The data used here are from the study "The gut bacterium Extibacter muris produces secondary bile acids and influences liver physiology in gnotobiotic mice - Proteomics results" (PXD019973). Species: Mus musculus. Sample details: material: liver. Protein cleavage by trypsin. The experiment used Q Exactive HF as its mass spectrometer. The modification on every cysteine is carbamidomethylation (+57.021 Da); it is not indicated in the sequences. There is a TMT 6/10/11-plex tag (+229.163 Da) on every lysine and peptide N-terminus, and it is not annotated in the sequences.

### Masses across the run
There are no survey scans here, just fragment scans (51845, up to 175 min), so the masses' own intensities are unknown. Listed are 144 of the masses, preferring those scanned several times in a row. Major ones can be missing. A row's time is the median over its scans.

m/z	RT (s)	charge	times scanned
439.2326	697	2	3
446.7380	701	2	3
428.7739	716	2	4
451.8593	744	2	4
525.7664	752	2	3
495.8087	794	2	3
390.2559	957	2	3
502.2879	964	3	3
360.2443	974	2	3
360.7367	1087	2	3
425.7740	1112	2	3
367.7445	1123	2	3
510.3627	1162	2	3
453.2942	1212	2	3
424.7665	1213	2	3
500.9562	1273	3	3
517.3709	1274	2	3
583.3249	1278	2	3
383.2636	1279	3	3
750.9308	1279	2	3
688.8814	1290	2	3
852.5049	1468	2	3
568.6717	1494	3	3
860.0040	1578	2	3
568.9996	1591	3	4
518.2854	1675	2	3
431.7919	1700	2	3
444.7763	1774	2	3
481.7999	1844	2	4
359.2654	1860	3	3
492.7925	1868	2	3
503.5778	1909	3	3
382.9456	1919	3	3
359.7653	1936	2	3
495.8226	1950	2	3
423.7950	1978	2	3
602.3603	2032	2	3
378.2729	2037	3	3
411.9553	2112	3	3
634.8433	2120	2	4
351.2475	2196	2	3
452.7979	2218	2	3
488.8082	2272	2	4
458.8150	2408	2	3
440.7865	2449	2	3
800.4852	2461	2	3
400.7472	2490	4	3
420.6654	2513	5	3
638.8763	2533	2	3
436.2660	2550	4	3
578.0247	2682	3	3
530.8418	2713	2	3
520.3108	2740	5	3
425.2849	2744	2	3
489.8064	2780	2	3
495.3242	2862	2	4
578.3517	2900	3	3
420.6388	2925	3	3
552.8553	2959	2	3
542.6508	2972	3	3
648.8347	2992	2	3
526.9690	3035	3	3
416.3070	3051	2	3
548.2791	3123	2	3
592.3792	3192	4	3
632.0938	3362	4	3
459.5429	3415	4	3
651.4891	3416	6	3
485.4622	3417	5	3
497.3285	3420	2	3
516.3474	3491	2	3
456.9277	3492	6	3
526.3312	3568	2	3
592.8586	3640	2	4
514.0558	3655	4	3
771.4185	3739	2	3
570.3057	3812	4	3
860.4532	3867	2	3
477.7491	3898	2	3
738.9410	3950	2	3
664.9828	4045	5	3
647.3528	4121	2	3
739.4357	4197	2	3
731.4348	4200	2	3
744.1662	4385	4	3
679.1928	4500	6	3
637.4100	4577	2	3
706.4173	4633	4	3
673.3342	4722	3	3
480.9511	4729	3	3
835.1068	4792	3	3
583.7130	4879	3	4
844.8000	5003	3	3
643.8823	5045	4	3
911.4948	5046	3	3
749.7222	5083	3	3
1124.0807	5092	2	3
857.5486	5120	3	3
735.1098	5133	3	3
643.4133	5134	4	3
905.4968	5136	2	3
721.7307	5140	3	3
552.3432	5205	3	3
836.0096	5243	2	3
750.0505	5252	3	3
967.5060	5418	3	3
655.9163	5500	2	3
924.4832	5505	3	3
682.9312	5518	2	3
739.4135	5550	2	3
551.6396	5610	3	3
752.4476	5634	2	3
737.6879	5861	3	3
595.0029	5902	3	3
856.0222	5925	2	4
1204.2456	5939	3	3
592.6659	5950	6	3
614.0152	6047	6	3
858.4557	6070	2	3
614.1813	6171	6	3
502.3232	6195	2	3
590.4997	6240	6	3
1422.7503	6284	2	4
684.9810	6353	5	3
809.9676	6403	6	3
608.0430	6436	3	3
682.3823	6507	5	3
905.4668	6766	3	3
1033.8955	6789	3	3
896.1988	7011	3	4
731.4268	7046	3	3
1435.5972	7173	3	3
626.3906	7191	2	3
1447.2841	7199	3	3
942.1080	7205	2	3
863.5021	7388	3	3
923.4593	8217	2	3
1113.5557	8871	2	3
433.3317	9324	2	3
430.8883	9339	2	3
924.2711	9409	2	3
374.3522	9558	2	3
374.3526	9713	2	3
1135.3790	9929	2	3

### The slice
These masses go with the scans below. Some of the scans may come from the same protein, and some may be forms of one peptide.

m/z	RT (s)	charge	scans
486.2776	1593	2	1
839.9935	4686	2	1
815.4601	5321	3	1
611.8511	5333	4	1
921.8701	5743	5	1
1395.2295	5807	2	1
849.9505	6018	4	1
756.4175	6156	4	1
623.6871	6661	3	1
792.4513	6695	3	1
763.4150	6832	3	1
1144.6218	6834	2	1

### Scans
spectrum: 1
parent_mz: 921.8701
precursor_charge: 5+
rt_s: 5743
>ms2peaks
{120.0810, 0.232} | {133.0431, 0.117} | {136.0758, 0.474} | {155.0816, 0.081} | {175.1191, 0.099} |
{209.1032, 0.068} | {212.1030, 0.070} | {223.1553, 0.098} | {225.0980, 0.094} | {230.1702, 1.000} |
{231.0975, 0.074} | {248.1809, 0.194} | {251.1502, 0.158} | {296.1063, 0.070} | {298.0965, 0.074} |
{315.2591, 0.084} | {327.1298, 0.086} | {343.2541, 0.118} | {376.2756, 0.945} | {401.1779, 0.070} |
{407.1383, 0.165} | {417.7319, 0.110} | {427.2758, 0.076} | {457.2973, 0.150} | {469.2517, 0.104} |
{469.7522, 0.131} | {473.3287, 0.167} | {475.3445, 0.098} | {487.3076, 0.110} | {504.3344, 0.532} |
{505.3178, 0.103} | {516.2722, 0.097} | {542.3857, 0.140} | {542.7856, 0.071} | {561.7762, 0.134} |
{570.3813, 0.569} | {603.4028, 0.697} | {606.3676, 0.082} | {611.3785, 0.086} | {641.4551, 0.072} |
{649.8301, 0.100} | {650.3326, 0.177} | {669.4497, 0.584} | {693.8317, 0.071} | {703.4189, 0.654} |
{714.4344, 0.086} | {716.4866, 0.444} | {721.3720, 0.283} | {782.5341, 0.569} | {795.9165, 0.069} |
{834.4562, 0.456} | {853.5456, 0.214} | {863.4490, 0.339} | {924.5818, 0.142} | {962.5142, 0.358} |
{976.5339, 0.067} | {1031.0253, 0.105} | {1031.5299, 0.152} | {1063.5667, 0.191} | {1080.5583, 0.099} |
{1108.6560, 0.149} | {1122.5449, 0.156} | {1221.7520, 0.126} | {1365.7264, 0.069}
Ion assignments: 376.2756: y1, 504.3344: y2, 603.4028: y3, 716.4866: y4, 853.5456: y5, 427.2758: y5++, 924.5818: y6, 1221.7520: y9, 611.3785: y9++, 343.2541: b1, 457.2973: b3, 570.3813: b4, 669.4497: b5, 782.5341: b6, 1108.6560: b9, 795.9165: b13++, 1031.0253: b17++, 1080.5583: b18++, 487.3076: y2-NH3, 315.2591: a1, 542.3857: a4, 641.4551: a5, 209.1032: internal-AH, 212.1030: internal-PN, 223.1553: internal-HL-CO, 225.0980: internal-SH, 251.1502: internal-HL, 298.0965: internal-CH, 327.1298: internal-PND, 133.0431: imm. C(cam), 136.0758: imm. Y, 230.1702: cleaved tag, 1031.5299: b17++ isotope
Shortlist:
- LGGIVLPNDGQCHLENNVYTMSHYYDYPSIAHLVQK selected as M+1	0.90
From: Integrin beta-1 (Itgb1, P09055)

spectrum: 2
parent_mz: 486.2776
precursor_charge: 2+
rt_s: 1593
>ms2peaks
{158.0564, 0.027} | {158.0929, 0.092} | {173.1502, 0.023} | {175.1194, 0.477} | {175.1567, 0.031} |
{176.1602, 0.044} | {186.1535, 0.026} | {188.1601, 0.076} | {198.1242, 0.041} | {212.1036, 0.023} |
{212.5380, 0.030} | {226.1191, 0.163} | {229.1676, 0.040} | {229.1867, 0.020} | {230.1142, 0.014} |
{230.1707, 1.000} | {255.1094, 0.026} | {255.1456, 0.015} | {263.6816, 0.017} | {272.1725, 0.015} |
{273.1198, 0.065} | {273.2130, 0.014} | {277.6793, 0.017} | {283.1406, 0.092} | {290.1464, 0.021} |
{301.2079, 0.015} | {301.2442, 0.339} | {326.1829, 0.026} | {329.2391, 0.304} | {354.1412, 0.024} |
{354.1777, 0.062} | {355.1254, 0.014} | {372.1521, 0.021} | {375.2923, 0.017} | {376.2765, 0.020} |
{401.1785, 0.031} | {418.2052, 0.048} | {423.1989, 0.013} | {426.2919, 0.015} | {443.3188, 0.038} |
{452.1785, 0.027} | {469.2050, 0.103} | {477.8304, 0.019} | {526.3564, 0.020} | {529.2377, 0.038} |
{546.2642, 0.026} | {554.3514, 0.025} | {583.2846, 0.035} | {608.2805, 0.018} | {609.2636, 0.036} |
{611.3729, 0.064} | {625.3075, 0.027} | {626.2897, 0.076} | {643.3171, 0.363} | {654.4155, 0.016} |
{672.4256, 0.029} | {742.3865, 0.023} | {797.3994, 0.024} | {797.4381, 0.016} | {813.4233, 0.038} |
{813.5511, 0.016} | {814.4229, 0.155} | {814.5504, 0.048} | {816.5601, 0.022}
Ion assignments: 175.1194: y1, 290.1464: y2, 418.2052: y4, 546.2642: y5, 643.3171: y6, 329.2391: b1, 426.2919: b2, 554.3514: b3, 611.3729: b4, 797.4381: b6, 158.0929: y1-NH3, 273.1198: y2-NH3, 401.1785: y4-NH3, 529.2377: y5-NH3, 625.3075: y6-H2O, 626.2897: y6-NH3, 301.2442: a1, 526.3564: a3, 198.1242: internal-PQ-CO, 226.1191: internal-PQ, 283.1406: internal-PQG, 354.1777: internal-PQGA, 372.1521: internal-QGAD, 469.2050: internal-PQGAD, 230.1707: cleaved tag
Shortlist:
- VPQGADR	0.99
From: Putative hydroxypyruvate isomerase (Hyi, Q8R1F5)

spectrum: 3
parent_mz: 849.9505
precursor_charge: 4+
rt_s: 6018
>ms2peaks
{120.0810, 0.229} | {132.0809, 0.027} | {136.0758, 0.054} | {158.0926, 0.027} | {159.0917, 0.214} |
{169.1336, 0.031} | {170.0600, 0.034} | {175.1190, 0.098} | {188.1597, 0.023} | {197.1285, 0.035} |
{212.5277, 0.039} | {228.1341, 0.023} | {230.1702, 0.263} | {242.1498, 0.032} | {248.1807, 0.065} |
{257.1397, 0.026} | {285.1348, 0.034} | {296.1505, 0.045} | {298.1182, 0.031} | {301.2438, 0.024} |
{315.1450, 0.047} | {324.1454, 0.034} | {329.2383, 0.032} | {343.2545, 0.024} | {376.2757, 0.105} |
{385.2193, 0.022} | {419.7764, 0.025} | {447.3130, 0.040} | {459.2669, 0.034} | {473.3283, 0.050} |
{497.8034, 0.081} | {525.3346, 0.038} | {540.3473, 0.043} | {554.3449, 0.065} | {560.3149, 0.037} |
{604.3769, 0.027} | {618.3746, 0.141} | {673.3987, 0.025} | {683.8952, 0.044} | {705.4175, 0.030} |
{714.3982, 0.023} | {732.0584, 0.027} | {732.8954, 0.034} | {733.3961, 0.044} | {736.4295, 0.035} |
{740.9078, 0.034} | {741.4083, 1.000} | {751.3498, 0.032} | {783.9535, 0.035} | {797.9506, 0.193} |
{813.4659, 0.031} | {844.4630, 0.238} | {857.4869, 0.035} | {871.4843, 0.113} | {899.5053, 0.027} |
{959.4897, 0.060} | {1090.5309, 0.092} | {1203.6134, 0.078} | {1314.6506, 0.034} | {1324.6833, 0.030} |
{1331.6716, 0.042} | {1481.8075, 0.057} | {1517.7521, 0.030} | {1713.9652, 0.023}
Ion assignments: 175.1190: y1, 459.2669: y4, 560.3149: y5, 673.3987: y6, 844.4630: y8, 959.4897: y9, 1090.5309: y10, 1203.6134: y11, 1331.6716: y12, 1517.7521: y13, 329.2383: b1, 497.8034: b7++, 554.3449: b8++, 618.3746: b9++, 683.8952: b10++, 1481.8075: b11, 741.4083: b11++, 797.9506: b12++, 871.4843: b13++, 158.0926: y1-NH3, 385.2193: y3-NH3, 1314.6506: y12-NH3, 525.3346: b3-NH3, 736.4295: b5-NH3, 732.8954: b11-NH3++, 301.2438: a1, 228.1341: internal-NL, 242.1498: internal-LQ, 257.1397: internal-FH-CO, 285.1348: internal-FH, 296.1505: internal-HW-CO, 315.1450: internal-WQ, 324.1454: internal-HW, 120.0810: imm. F, 159.0917: imm. W, 230.1702: cleaved tag, 733.3961: b11-NH3++ isotope
Shortlist:
- VGRPNLQLQMDIFHWQIMDGNLTGNIR selected as M+1	0.99
From: Putative hydroxypyruvate isomerase (Hyi, Q8R1F5)

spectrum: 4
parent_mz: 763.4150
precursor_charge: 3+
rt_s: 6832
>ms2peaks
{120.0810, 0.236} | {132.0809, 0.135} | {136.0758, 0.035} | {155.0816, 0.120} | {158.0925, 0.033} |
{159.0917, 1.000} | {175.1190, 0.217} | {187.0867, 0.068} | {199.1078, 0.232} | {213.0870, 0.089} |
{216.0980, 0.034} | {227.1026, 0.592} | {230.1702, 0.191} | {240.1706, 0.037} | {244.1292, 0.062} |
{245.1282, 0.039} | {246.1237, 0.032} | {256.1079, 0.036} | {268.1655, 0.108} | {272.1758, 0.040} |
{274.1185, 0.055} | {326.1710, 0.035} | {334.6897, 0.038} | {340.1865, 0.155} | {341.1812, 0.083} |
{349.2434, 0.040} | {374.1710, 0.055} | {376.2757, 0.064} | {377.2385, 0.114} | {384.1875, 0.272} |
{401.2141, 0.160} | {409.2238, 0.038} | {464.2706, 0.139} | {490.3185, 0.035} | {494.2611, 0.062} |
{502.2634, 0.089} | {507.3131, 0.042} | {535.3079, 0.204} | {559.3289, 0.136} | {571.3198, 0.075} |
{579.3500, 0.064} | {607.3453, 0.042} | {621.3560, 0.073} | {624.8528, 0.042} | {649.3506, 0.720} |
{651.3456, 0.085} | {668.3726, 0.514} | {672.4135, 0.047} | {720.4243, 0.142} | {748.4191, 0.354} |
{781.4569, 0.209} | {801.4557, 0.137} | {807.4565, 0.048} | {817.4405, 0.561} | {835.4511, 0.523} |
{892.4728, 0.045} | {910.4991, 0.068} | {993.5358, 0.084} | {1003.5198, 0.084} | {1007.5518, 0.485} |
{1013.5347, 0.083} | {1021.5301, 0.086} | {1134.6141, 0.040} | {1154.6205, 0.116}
Ion assignments: 175.1190: y1, 401.2141: y3, 571.3198: y5, 668.3726: y6, 334.6897: y6++, 781.4569: y7, 910.4991: y8, 1007.5518: y9, 1154.6205: y10, 377.2385: b1, 464.2706: b2, 535.3079: b3, 649.3506: b4, 748.4191: b5, 835.4511: b6, 1021.5301: b7, 1134.6141: b8, 158.0925: y1-NH3, 384.1875: y3-NH3, 651.3456: y6-NH3, 817.4405: b6-H2O, 1003.5198: b7-H2O, 349.2434: a1, 507.3131: a3, 621.3560: a4, 720.4243: a5, 807.4565: a6, 993.5358: a7, 155.0816: internal-PG, 199.1078: internal-PE-CO, 227.1026: internal-PE, 245.1282: internal-FP, 246.1237: internal-SW-CO, 256.1079: internal-SW-H2O, 268.1655: internal-LPG, 274.1185: internal-SW, 340.1865: internal-PEL, 374.1710: internal-FPE, 494.2611: internal-PELPG, 607.3453: internal-PELPGL, 120.0810: imm. F, 159.0917: imm. W, 230.1702: cleaved tag
Shortlist:
- FSANVSWLFPELPGLPER	0.99
From: Putative hydroxypyruvate isomerase (Hyi, Q8R1F5)

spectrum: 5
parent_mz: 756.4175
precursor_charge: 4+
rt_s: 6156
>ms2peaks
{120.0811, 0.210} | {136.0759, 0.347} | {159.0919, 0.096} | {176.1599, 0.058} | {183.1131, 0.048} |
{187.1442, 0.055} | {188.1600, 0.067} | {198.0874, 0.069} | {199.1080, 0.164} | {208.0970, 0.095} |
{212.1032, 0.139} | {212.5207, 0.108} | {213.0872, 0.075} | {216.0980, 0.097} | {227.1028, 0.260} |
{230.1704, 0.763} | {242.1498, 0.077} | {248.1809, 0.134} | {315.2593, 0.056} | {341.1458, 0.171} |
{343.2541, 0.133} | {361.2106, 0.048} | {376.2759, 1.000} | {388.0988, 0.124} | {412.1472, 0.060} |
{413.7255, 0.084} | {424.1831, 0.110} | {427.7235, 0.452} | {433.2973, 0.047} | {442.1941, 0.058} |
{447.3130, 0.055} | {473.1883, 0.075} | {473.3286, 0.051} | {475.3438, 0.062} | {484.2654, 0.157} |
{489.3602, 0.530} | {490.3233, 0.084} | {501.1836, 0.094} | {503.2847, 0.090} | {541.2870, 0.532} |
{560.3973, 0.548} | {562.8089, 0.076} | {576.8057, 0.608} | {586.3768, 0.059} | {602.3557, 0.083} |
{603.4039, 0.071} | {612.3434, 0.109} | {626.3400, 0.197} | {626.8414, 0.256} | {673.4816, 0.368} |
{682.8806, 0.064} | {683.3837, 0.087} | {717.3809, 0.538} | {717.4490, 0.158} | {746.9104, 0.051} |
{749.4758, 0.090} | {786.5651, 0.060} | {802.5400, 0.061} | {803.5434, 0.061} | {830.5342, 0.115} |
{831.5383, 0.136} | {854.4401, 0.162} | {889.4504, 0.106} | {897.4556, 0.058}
Ion assignments: 376.2759: y1, 489.3602: y2, 560.3973: y3, 673.4816: y4, 786.5651: y5, 361.2106: b1, 503.2847: b3, 602.3557: b4, 717.3809: b5, 854.4401: b6, 427.7235: b6++, 484.2654: b7++, 541.2870: b8++, 576.8057: b9++, 626.3400: b10++, 682.8806: b11++, 746.9104: b12++, 897.4556: b15++, 198.0874: internal-NT-H2O, 199.1080: internal-PE-CO, 213.0872: internal-DP, 216.0980: internal-NT, 227.1028: internal-PE, 242.1498: internal-LQ, 341.1458: internal-PEN, 442.1941: internal-PENT, 230.1704: cleaved tag, 626.8414: b10++ isotope, 683.3837: b11++ isotope
Shortlist:
- MAAVDHINAVLQEGDPENTLLALK selected as M+2	0.80
- MAAVDHINAVLQEGDPEN(+0.98)TLLALK selected as M+1	0.15
The 1 Da shift has two readings: isotope or deamidation.
From: Ras GTPase-activating-like protein IQGAP2 (Iqgap2, Q3UQ44)

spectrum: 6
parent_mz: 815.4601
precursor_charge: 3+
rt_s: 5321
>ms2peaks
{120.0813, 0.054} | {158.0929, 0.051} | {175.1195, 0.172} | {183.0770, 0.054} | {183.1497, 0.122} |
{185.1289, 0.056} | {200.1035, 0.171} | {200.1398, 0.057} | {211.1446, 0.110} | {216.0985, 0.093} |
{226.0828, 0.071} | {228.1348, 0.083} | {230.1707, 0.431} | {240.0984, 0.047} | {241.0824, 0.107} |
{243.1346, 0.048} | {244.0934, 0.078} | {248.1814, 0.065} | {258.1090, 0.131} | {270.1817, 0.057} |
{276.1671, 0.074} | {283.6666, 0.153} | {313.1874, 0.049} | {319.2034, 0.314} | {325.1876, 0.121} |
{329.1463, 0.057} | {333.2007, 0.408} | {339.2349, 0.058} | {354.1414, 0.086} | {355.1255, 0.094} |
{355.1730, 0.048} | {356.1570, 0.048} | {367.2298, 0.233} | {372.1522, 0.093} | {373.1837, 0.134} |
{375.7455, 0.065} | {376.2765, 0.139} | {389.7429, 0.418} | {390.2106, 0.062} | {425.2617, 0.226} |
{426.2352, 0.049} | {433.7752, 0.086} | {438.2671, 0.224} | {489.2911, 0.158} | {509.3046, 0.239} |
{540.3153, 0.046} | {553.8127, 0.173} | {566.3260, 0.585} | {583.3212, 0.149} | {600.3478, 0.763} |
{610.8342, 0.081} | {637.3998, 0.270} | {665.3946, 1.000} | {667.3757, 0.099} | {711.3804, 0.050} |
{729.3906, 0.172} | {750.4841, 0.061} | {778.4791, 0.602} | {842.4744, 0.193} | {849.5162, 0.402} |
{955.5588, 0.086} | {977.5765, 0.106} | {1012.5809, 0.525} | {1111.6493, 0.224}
Ion assignments: 175.1195: y1, 276.1671: y2, 390.2106: y3, 600.3478: y5, 729.3906: y6, 842.4744: y7, 955.5588: y8, 1012.5809: y9, 1111.6493: y10, 367.2298: b1, 438.2671: b2, 509.3046: b3, 566.3260: b4, 283.6666: b4++, 665.3946: b5, 333.2007: b5++, 778.4791: b6, 389.7429: b6++, 849.5162: b7, 425.2617: b7++, 977.5765: b8, 489.2911: b8++, 553.8127: b9++, 610.8342: b10++, 667.3757: b11++, 158.0929: y1-NH3, 373.1837: y3-NH3, 583.3212: y5-NH3, 711.3804: y6-H2O, 339.2349: a1, 637.3998: a5, 750.4841: a6, 183.1497: internal-PI-CO, 185.1289: internal-LA, 200.1035: internal-AQ, 200.1398: internal-NL-CO, 211.1446: internal-PI, 216.0985: internal-NT, 226.0828: internal-EN-H2O, 228.1348: internal-NL, 240.0984: internal-QE-H2O, 243.1346: internal-LE, 244.0934: internal-EN, 258.1090: internal-QE, 270.1817: internal-GVL, 313.1874: internal-LAQ, 325.1876: internal-PIN, 329.1463: internal-AQE, 354.1414: internal-QEN-H2O, 372.1522: internal-QEN, 426.2352: internal-PINT, 230.1707: cleaved tag
Shortlist:
- HAAGVLAQENLVGLLEPINTR	0.90
From: Putative hydroxypyruvate isomerase (Hyi, Q8R1F5)

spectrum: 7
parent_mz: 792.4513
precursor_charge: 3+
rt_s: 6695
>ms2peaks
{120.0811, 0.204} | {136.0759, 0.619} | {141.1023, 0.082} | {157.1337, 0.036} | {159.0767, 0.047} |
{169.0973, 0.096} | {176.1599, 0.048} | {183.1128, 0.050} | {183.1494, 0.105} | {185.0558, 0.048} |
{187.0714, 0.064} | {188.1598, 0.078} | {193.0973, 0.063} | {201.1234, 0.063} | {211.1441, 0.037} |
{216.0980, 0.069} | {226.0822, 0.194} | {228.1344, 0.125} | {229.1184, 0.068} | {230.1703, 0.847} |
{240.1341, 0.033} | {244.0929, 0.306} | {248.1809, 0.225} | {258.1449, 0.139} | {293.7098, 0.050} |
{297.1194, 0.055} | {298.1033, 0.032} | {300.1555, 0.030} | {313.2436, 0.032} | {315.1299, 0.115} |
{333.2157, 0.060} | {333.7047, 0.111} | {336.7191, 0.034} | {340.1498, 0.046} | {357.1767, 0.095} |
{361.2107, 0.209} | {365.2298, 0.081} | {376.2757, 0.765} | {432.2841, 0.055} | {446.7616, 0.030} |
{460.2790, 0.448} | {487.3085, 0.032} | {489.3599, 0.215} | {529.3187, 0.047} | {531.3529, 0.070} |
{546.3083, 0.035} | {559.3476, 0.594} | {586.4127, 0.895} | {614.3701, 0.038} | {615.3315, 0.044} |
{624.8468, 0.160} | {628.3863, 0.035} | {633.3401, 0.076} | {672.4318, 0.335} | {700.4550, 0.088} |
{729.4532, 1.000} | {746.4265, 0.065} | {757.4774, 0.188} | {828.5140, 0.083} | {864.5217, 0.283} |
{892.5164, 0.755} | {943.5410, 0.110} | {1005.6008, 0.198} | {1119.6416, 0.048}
Ion assignments: 376.2757: y1, 489.3599: y2, 586.4127: y3, 293.7098: y3++, 700.4550: y4, 757.4774: y5, 828.5140: y6, 943.5410: y7, 361.2107: b1, 460.2790: b2, 559.3476: b3, 672.4318: b4, 729.4532: b5, 892.5164: b6, 1005.6008: b7, 1119.6416: b8, 333.2157: a1, 432.2841: a2, 531.3529: a3, 864.5217: a6, 159.0767: internal-DA-CO, 183.1494: internal-PL-CO, 187.0714: internal-DA, 201.1234: internal-ID-CO, 211.1441: internal-PL, 216.0980: internal-NE-CO, 226.0822: internal-NE-H2O, 228.1344: internal-IN, 229.1184: internal-ID, 244.0929: internal-NE, 297.1194: internal-NEA-H2O, 300.1555: internal-AID, 315.1299: internal-NEA, 357.1767: internal-INE, 136.0759: imm. Y, 230.1703: cleaved tag
Shortlist:
- MVVLGYINEAIDAGNPLK	0.99
From: Ras GTPase-activating-like protein IQGAP2 (Iqgap2, Q3UQ44)

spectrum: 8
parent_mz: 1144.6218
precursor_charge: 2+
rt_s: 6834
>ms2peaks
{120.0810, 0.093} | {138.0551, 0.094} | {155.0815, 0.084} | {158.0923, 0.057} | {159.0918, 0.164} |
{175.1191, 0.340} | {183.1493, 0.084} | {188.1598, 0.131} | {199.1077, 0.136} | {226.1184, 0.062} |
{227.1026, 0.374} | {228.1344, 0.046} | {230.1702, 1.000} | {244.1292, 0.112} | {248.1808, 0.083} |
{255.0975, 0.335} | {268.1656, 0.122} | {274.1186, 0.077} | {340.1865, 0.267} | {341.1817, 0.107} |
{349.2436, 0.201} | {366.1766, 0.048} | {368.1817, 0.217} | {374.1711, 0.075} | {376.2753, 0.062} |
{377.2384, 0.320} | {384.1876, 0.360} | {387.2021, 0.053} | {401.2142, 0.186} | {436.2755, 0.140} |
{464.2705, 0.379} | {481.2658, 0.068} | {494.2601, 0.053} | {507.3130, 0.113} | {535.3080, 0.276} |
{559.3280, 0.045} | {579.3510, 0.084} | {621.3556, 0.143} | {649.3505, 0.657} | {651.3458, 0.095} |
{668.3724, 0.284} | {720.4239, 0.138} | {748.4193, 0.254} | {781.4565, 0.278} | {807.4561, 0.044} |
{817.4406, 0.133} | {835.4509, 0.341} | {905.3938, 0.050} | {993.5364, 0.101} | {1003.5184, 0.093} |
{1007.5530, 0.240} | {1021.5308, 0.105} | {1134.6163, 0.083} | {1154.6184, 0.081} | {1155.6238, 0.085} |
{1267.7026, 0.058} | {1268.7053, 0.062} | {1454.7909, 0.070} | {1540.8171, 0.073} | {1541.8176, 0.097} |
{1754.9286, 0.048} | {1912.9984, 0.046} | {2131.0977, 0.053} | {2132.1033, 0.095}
Same neutral mass as scan 4, in a different charge state and at about the same time. Shared peaks include that scan's b7, b8, y1, y3, y6, y7, y9 and y10.
Ion assignments: 175.1191: y1, 401.2142: y3, 668.3724: y6, 781.4565: y7, 1007.5530: y9, 1154.6184: y10, 1267.7026: y11, 1540.8171: y13, 377.2384: b1, 464.2705: b2, 535.3080: b3, 649.3505: b4, 748.4193: b5, 835.4509: b6, 1021.5308: b7, 1134.6163: b8, 158.0923: y1-NH3, 384.1876: y3-NH3, 651.3458: y6-NH3, 817.4406: b6-H2O, 1003.5184: b7-H2O, 349.2436: a1, 436.2755: a2, 507.3130: a3, 621.3556: a4, 720.4239: a5, 807.4561: a6, 993.5364: a7, 155.0815: internal-PG, 199.1077: internal-PE-CO, 227.1026: internal-PE, 268.1656: internal-LPG, 274.1186: internal-SW, 340.1865: internal-PEL, 374.1711: internal-FPE, 387.2021: internal-SWL, 494.2601: internal-PELPG, 120.0810: imm. F, 159.0918: imm. W, 230.1702: cleaved tag, 1155.6238: y10 isotope, 1268.7053: y11 isotope, 1541.8176: y13 isotope
Shortlist:
- FSANVSWLFPELPGLPER	0.99
From: Putative hydroxypyruvate isomerase (Hyi, Q8R1F5)

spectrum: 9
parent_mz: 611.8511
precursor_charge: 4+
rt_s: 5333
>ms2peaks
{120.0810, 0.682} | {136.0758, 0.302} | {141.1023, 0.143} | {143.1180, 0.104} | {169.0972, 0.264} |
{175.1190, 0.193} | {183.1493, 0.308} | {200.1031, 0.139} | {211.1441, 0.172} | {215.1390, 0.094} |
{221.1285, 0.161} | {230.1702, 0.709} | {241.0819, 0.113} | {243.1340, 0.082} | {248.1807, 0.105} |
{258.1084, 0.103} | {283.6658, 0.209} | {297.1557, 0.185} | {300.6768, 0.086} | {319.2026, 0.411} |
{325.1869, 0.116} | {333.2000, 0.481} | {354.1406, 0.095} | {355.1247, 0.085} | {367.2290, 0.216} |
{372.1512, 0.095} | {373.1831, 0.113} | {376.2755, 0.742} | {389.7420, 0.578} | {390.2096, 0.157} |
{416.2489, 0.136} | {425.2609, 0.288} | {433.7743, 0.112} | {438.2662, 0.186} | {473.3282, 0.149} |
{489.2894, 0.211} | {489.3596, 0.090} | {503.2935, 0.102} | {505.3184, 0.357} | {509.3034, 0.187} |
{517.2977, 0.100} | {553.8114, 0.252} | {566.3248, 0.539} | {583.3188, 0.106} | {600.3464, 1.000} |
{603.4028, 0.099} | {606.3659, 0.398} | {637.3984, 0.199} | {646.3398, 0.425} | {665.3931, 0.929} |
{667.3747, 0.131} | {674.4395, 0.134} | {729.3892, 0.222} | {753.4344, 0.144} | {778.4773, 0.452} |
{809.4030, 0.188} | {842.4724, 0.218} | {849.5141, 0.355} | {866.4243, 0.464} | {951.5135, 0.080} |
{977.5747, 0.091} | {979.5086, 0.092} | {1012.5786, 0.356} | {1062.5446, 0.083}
Same neutral mass as scan 6, at another charge and at about the same time. Recurring here: scan 6's b9++, b11++, y1, y3, y5, y6, y7 and y9.
Ion assignments: 175.1190: y1, 390.2096: y3, 503.2935: y4, 600.3464: y5, 300.6768: y5++, 729.3892: y6, 842.4724: y7, 1012.5786: y9, 367.2290: b1, 438.2662: b2, 509.3034: b3, 566.3248: b4, 283.6658: b4++, 665.3931: b5, 333.2000: b5++, 778.4773: b6, 389.7420: b6++, 849.5141: b7, 425.2609: b7++, 977.5747: b8, 489.2894: b8++, 553.8114: b9++, 667.3747: b11++, 373.1831: y3-NH3, 583.3188: y5-NH3, 637.3984: a5, 183.1493: internal-PI-CO, 200.1031: internal-AQ, 211.1441: internal-PI, 215.1390: internal-LE-CO, 243.1340: internal-LE, 258.1084: internal-QE, 325.1869: internal-PIN, 354.1406: internal-QEN-H2O, 372.1512: internal-QEN, 230.1702: cleaved tag
Shortlist:
- HAAGVLAQENLVGLLEPINTR	0.99
From: Putative hydroxypyruvate isomerase (Hyi, Q8R1F5)
Probably mixed in: WTEYGLTFTEK, 3+, precursor 611.67. Ions: 376.2755: y1, 505.3184: y2, 517.2977: b2, 606.3659: y3, 646.3398: b3, 753.4344: y4, 809.4030: b4, 866.4243: b5, 979.5086: b6

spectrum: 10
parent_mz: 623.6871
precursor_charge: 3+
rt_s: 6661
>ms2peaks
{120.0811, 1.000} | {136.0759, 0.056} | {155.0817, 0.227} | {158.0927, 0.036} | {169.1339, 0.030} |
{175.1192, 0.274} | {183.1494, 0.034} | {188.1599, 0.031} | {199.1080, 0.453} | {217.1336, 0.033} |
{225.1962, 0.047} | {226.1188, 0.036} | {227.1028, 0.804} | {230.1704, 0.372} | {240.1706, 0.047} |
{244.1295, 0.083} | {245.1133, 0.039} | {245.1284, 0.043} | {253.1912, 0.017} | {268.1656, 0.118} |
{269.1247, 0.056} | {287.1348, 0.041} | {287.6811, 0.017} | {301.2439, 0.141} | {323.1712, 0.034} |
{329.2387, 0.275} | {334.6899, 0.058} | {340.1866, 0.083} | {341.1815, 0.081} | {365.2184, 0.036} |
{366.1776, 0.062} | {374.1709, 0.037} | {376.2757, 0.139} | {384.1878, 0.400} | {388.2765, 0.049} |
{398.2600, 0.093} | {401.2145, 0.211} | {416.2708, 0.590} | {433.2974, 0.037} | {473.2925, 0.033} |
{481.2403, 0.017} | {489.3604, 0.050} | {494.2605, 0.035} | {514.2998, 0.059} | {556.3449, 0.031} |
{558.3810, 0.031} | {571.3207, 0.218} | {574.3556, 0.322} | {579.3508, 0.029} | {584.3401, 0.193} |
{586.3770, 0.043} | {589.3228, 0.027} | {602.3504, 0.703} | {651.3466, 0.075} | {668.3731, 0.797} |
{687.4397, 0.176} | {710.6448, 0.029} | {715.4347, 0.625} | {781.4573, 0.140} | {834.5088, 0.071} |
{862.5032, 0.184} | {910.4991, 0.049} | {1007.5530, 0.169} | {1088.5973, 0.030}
Compared with scan 4, this peptide measures about 419.18 Da lighter. The peaks in common include scan 4's y1, y3, y5, y6, y6++, y7, y8 and y9. Shifted by that mass: that scan's b5 to 329.2387 (b1 here), b6 to 416.2708 (b2 here), b7 to 602.3504 (b3 here), b8 to 715.4347 (b4 here).
Ion assignments: 175.1192: y1, 401.2145: y3, 514.2998: y4, 571.3207: y5, 668.3731: y6, 334.6899: y6++, 781.4573: y7, 910.4991: y8, 1007.5530: y9, 329.2387: b1, 416.2708: b2, 602.3504: b3, 715.4347: b4, 862.5032: b5, 1088.5973: b7, 158.0927: y1-NH3, 287.1348: y2-NH3, 384.1878: y3-NH3, 651.3466: y6-NH3, 398.2600: b2-H2O, 584.3401: b3-H2O, 301.2439: a1, 388.2765: a2, 574.3556: a3, 687.4397: a4, 834.5088: a5, 155.0817: internal-PG, 199.1080: internal-PE-CO, 217.1336: internal-FP-CO, 227.1028: internal-PE, 245.1284: internal-FP, 268.1656: internal-LPG, 340.1866: internal-PEL, 365.2184: internal-PGLP, 374.1709: internal-FPE, 494.2605: internal-PELPG, 120.0811: imm. F, 230.1704: cleaved tag
Shortlist:
- VSWLFPELPGLPER	0.99
From: Putative hydroxypyruvate isomerase (Hyi, Q8R1F5)

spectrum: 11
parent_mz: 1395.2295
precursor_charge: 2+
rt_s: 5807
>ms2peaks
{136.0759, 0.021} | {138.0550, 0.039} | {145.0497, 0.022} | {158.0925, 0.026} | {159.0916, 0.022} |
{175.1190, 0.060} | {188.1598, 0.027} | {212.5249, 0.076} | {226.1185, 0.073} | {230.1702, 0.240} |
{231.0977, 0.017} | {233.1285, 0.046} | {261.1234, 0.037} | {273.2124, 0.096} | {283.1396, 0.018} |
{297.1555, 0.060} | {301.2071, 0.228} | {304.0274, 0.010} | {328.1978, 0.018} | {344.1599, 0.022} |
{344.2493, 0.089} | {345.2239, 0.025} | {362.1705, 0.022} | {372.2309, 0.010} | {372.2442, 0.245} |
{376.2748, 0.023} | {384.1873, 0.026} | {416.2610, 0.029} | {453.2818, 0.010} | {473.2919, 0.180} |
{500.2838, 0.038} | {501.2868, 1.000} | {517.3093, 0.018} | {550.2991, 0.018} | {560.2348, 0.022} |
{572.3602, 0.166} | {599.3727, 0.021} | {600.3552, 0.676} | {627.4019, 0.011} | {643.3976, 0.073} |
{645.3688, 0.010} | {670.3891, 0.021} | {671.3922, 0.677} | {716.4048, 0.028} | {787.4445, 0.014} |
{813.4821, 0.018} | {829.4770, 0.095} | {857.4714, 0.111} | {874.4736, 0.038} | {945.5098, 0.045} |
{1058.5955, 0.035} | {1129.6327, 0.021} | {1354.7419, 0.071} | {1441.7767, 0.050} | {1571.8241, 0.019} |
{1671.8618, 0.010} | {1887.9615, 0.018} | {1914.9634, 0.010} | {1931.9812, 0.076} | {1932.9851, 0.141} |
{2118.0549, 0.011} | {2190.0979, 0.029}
Ion assignments: 175.1190: y1, 345.2239: y3, 416.2610: y4, 517.3093: y5, 645.3688: y6, 716.4048: y7, 787.4445: y8, 874.4736: y9, 945.5098: y10, 1058.5955: y11, 1129.6327: y12, 1354.7419: y14, 1441.7767: y15, 1671.8618: y17, 1931.9812: y19, 2118.0549: y20, 301.2071: b1, 372.2442: b2, 501.2868: b3, 600.3552: b4, 671.3922: b5, 857.4714: b6, 1914.9634: b16, 158.0925: y1-NH3, 328.1978: y3-NH3, 500.2838: y5-NH3, 273.2124: a1, 344.2493: a2, 473.2919: a3, 572.3602: a4, 643.3976: a5, 829.4770: a6, 226.1185: internal-PQ, 231.0977: internal-TE, 233.1285: internal-PY-CO, 261.1234: internal-PY, 297.1555: internal-PQA, 344.1599: internal-PYT-H2O, 362.1705: internal-PYT, 384.1873: internal-SPQA, 136.0759: imm. Y, 159.0916: imm. W, 230.1702: cleaved tag, 1932.9851: y19 isotope
Shortlist:
- AAEVAWPYTESPQALASAAQTAGLR selected as M+1	0.99
From: Putative hydroxypyruvate isomerase (Hyi, Q8R1F5)

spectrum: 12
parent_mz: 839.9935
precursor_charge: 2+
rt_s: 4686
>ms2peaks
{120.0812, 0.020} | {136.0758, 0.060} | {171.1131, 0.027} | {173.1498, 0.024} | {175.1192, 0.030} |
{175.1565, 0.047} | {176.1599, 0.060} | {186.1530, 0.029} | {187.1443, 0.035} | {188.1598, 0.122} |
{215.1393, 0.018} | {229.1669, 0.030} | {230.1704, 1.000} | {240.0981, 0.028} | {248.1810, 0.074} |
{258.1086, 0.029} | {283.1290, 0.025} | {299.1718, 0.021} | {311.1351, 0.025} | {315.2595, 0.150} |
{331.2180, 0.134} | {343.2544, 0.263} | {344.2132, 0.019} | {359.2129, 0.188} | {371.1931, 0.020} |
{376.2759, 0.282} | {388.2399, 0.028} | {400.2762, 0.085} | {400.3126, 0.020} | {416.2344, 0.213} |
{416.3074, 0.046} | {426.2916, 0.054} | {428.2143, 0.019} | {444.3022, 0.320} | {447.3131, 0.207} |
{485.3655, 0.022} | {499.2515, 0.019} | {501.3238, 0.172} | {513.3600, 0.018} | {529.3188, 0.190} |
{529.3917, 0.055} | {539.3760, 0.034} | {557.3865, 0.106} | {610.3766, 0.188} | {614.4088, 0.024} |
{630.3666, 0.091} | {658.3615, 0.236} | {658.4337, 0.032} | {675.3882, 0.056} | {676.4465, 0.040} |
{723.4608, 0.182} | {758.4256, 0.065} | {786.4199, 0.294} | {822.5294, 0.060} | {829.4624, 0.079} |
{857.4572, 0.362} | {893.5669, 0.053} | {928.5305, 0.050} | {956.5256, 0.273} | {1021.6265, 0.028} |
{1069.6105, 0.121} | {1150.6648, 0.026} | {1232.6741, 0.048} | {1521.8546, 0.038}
Ion assignments: 376.2759: y1, 447.3131: y2, 610.3766: y3, 723.4608: y4, 822.5294: y5, 893.5669: y6, 1021.6265: y7, 1150.6648: y8, 359.2129: b1, 416.2344: b2, 529.3188: b3, 658.3615: b4, 786.4199: b5, 857.4572: b6, 956.5256: b7, 1069.6105: b8, 1232.6741: b9, 331.2180: a1, 388.2399: a2, 501.3238: a3, 630.3666: a4, 758.4256: a5, 829.4624: a6, 928.5305: a7, 171.1131: internal-GL, 240.0981: internal-EQ-H2O, 258.1086: internal-EQ, 299.1718: internal-QAV, 371.1931: internal-LEQ, 428.2143: internal-GLEQ, 136.0758: imm. Y, 230.1704: cleaved tag
Shortlist:
- EGLEQAVLYAK	0.99
From: Putative hydroxypyruvate isomerase (Hyi, Q8R1F5)

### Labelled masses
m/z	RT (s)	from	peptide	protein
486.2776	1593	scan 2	VPQGADR	Hyi
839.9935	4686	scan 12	EGLEQAVLYAK	Hyi
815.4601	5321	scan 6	HAAGVLAQENLVGLLEPINTR	Hyi
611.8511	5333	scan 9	HAAGVLAQENLVGLLEPINTR	Hyi
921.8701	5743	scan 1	LGGIVLPNDGQCHLENNVYTMSHYYDYPSIAHLVQK selected as M+1	Itgb1
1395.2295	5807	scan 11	AAEVAWPYTESPQALASAAQTAGLR selected as M+1	Hyi
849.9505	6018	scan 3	VGRPNLQLQMDIFHWQIMDGNLTGNIR selected as M+1	Hyi
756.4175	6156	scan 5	MAAVDHINAVLQEGDPENTLLALK selected as M+2 (uncertain)	Iqgap2
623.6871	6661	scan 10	VSWLFPELPGLPER	Hyi
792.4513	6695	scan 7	MVVLGYINEAIDAGNPLK	Iqgap2
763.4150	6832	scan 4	FSANVSWLFPELPGLPER	Hyi
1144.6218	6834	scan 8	FSANVSWLFPELPGLPER	Hyi

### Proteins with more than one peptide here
- Scans 2, 3, 4, 6, 8, 9, 10, 11 and 12: 7 peptides of Putative hydroxypyruvate isomerase (Hyi, Q8R1F5). These scans cover residues 6-23, 34-58, 88-98, 112-118, 135-155 and 176-202 of its 277 residues.
- Scans 5 and 7: 2 peptides of Ras GTPase-activating-like protein IQGAP2 (Iqgap2, Q3UQ44). These scans cover residues 304-327 and 454-471 of its 1575 residues.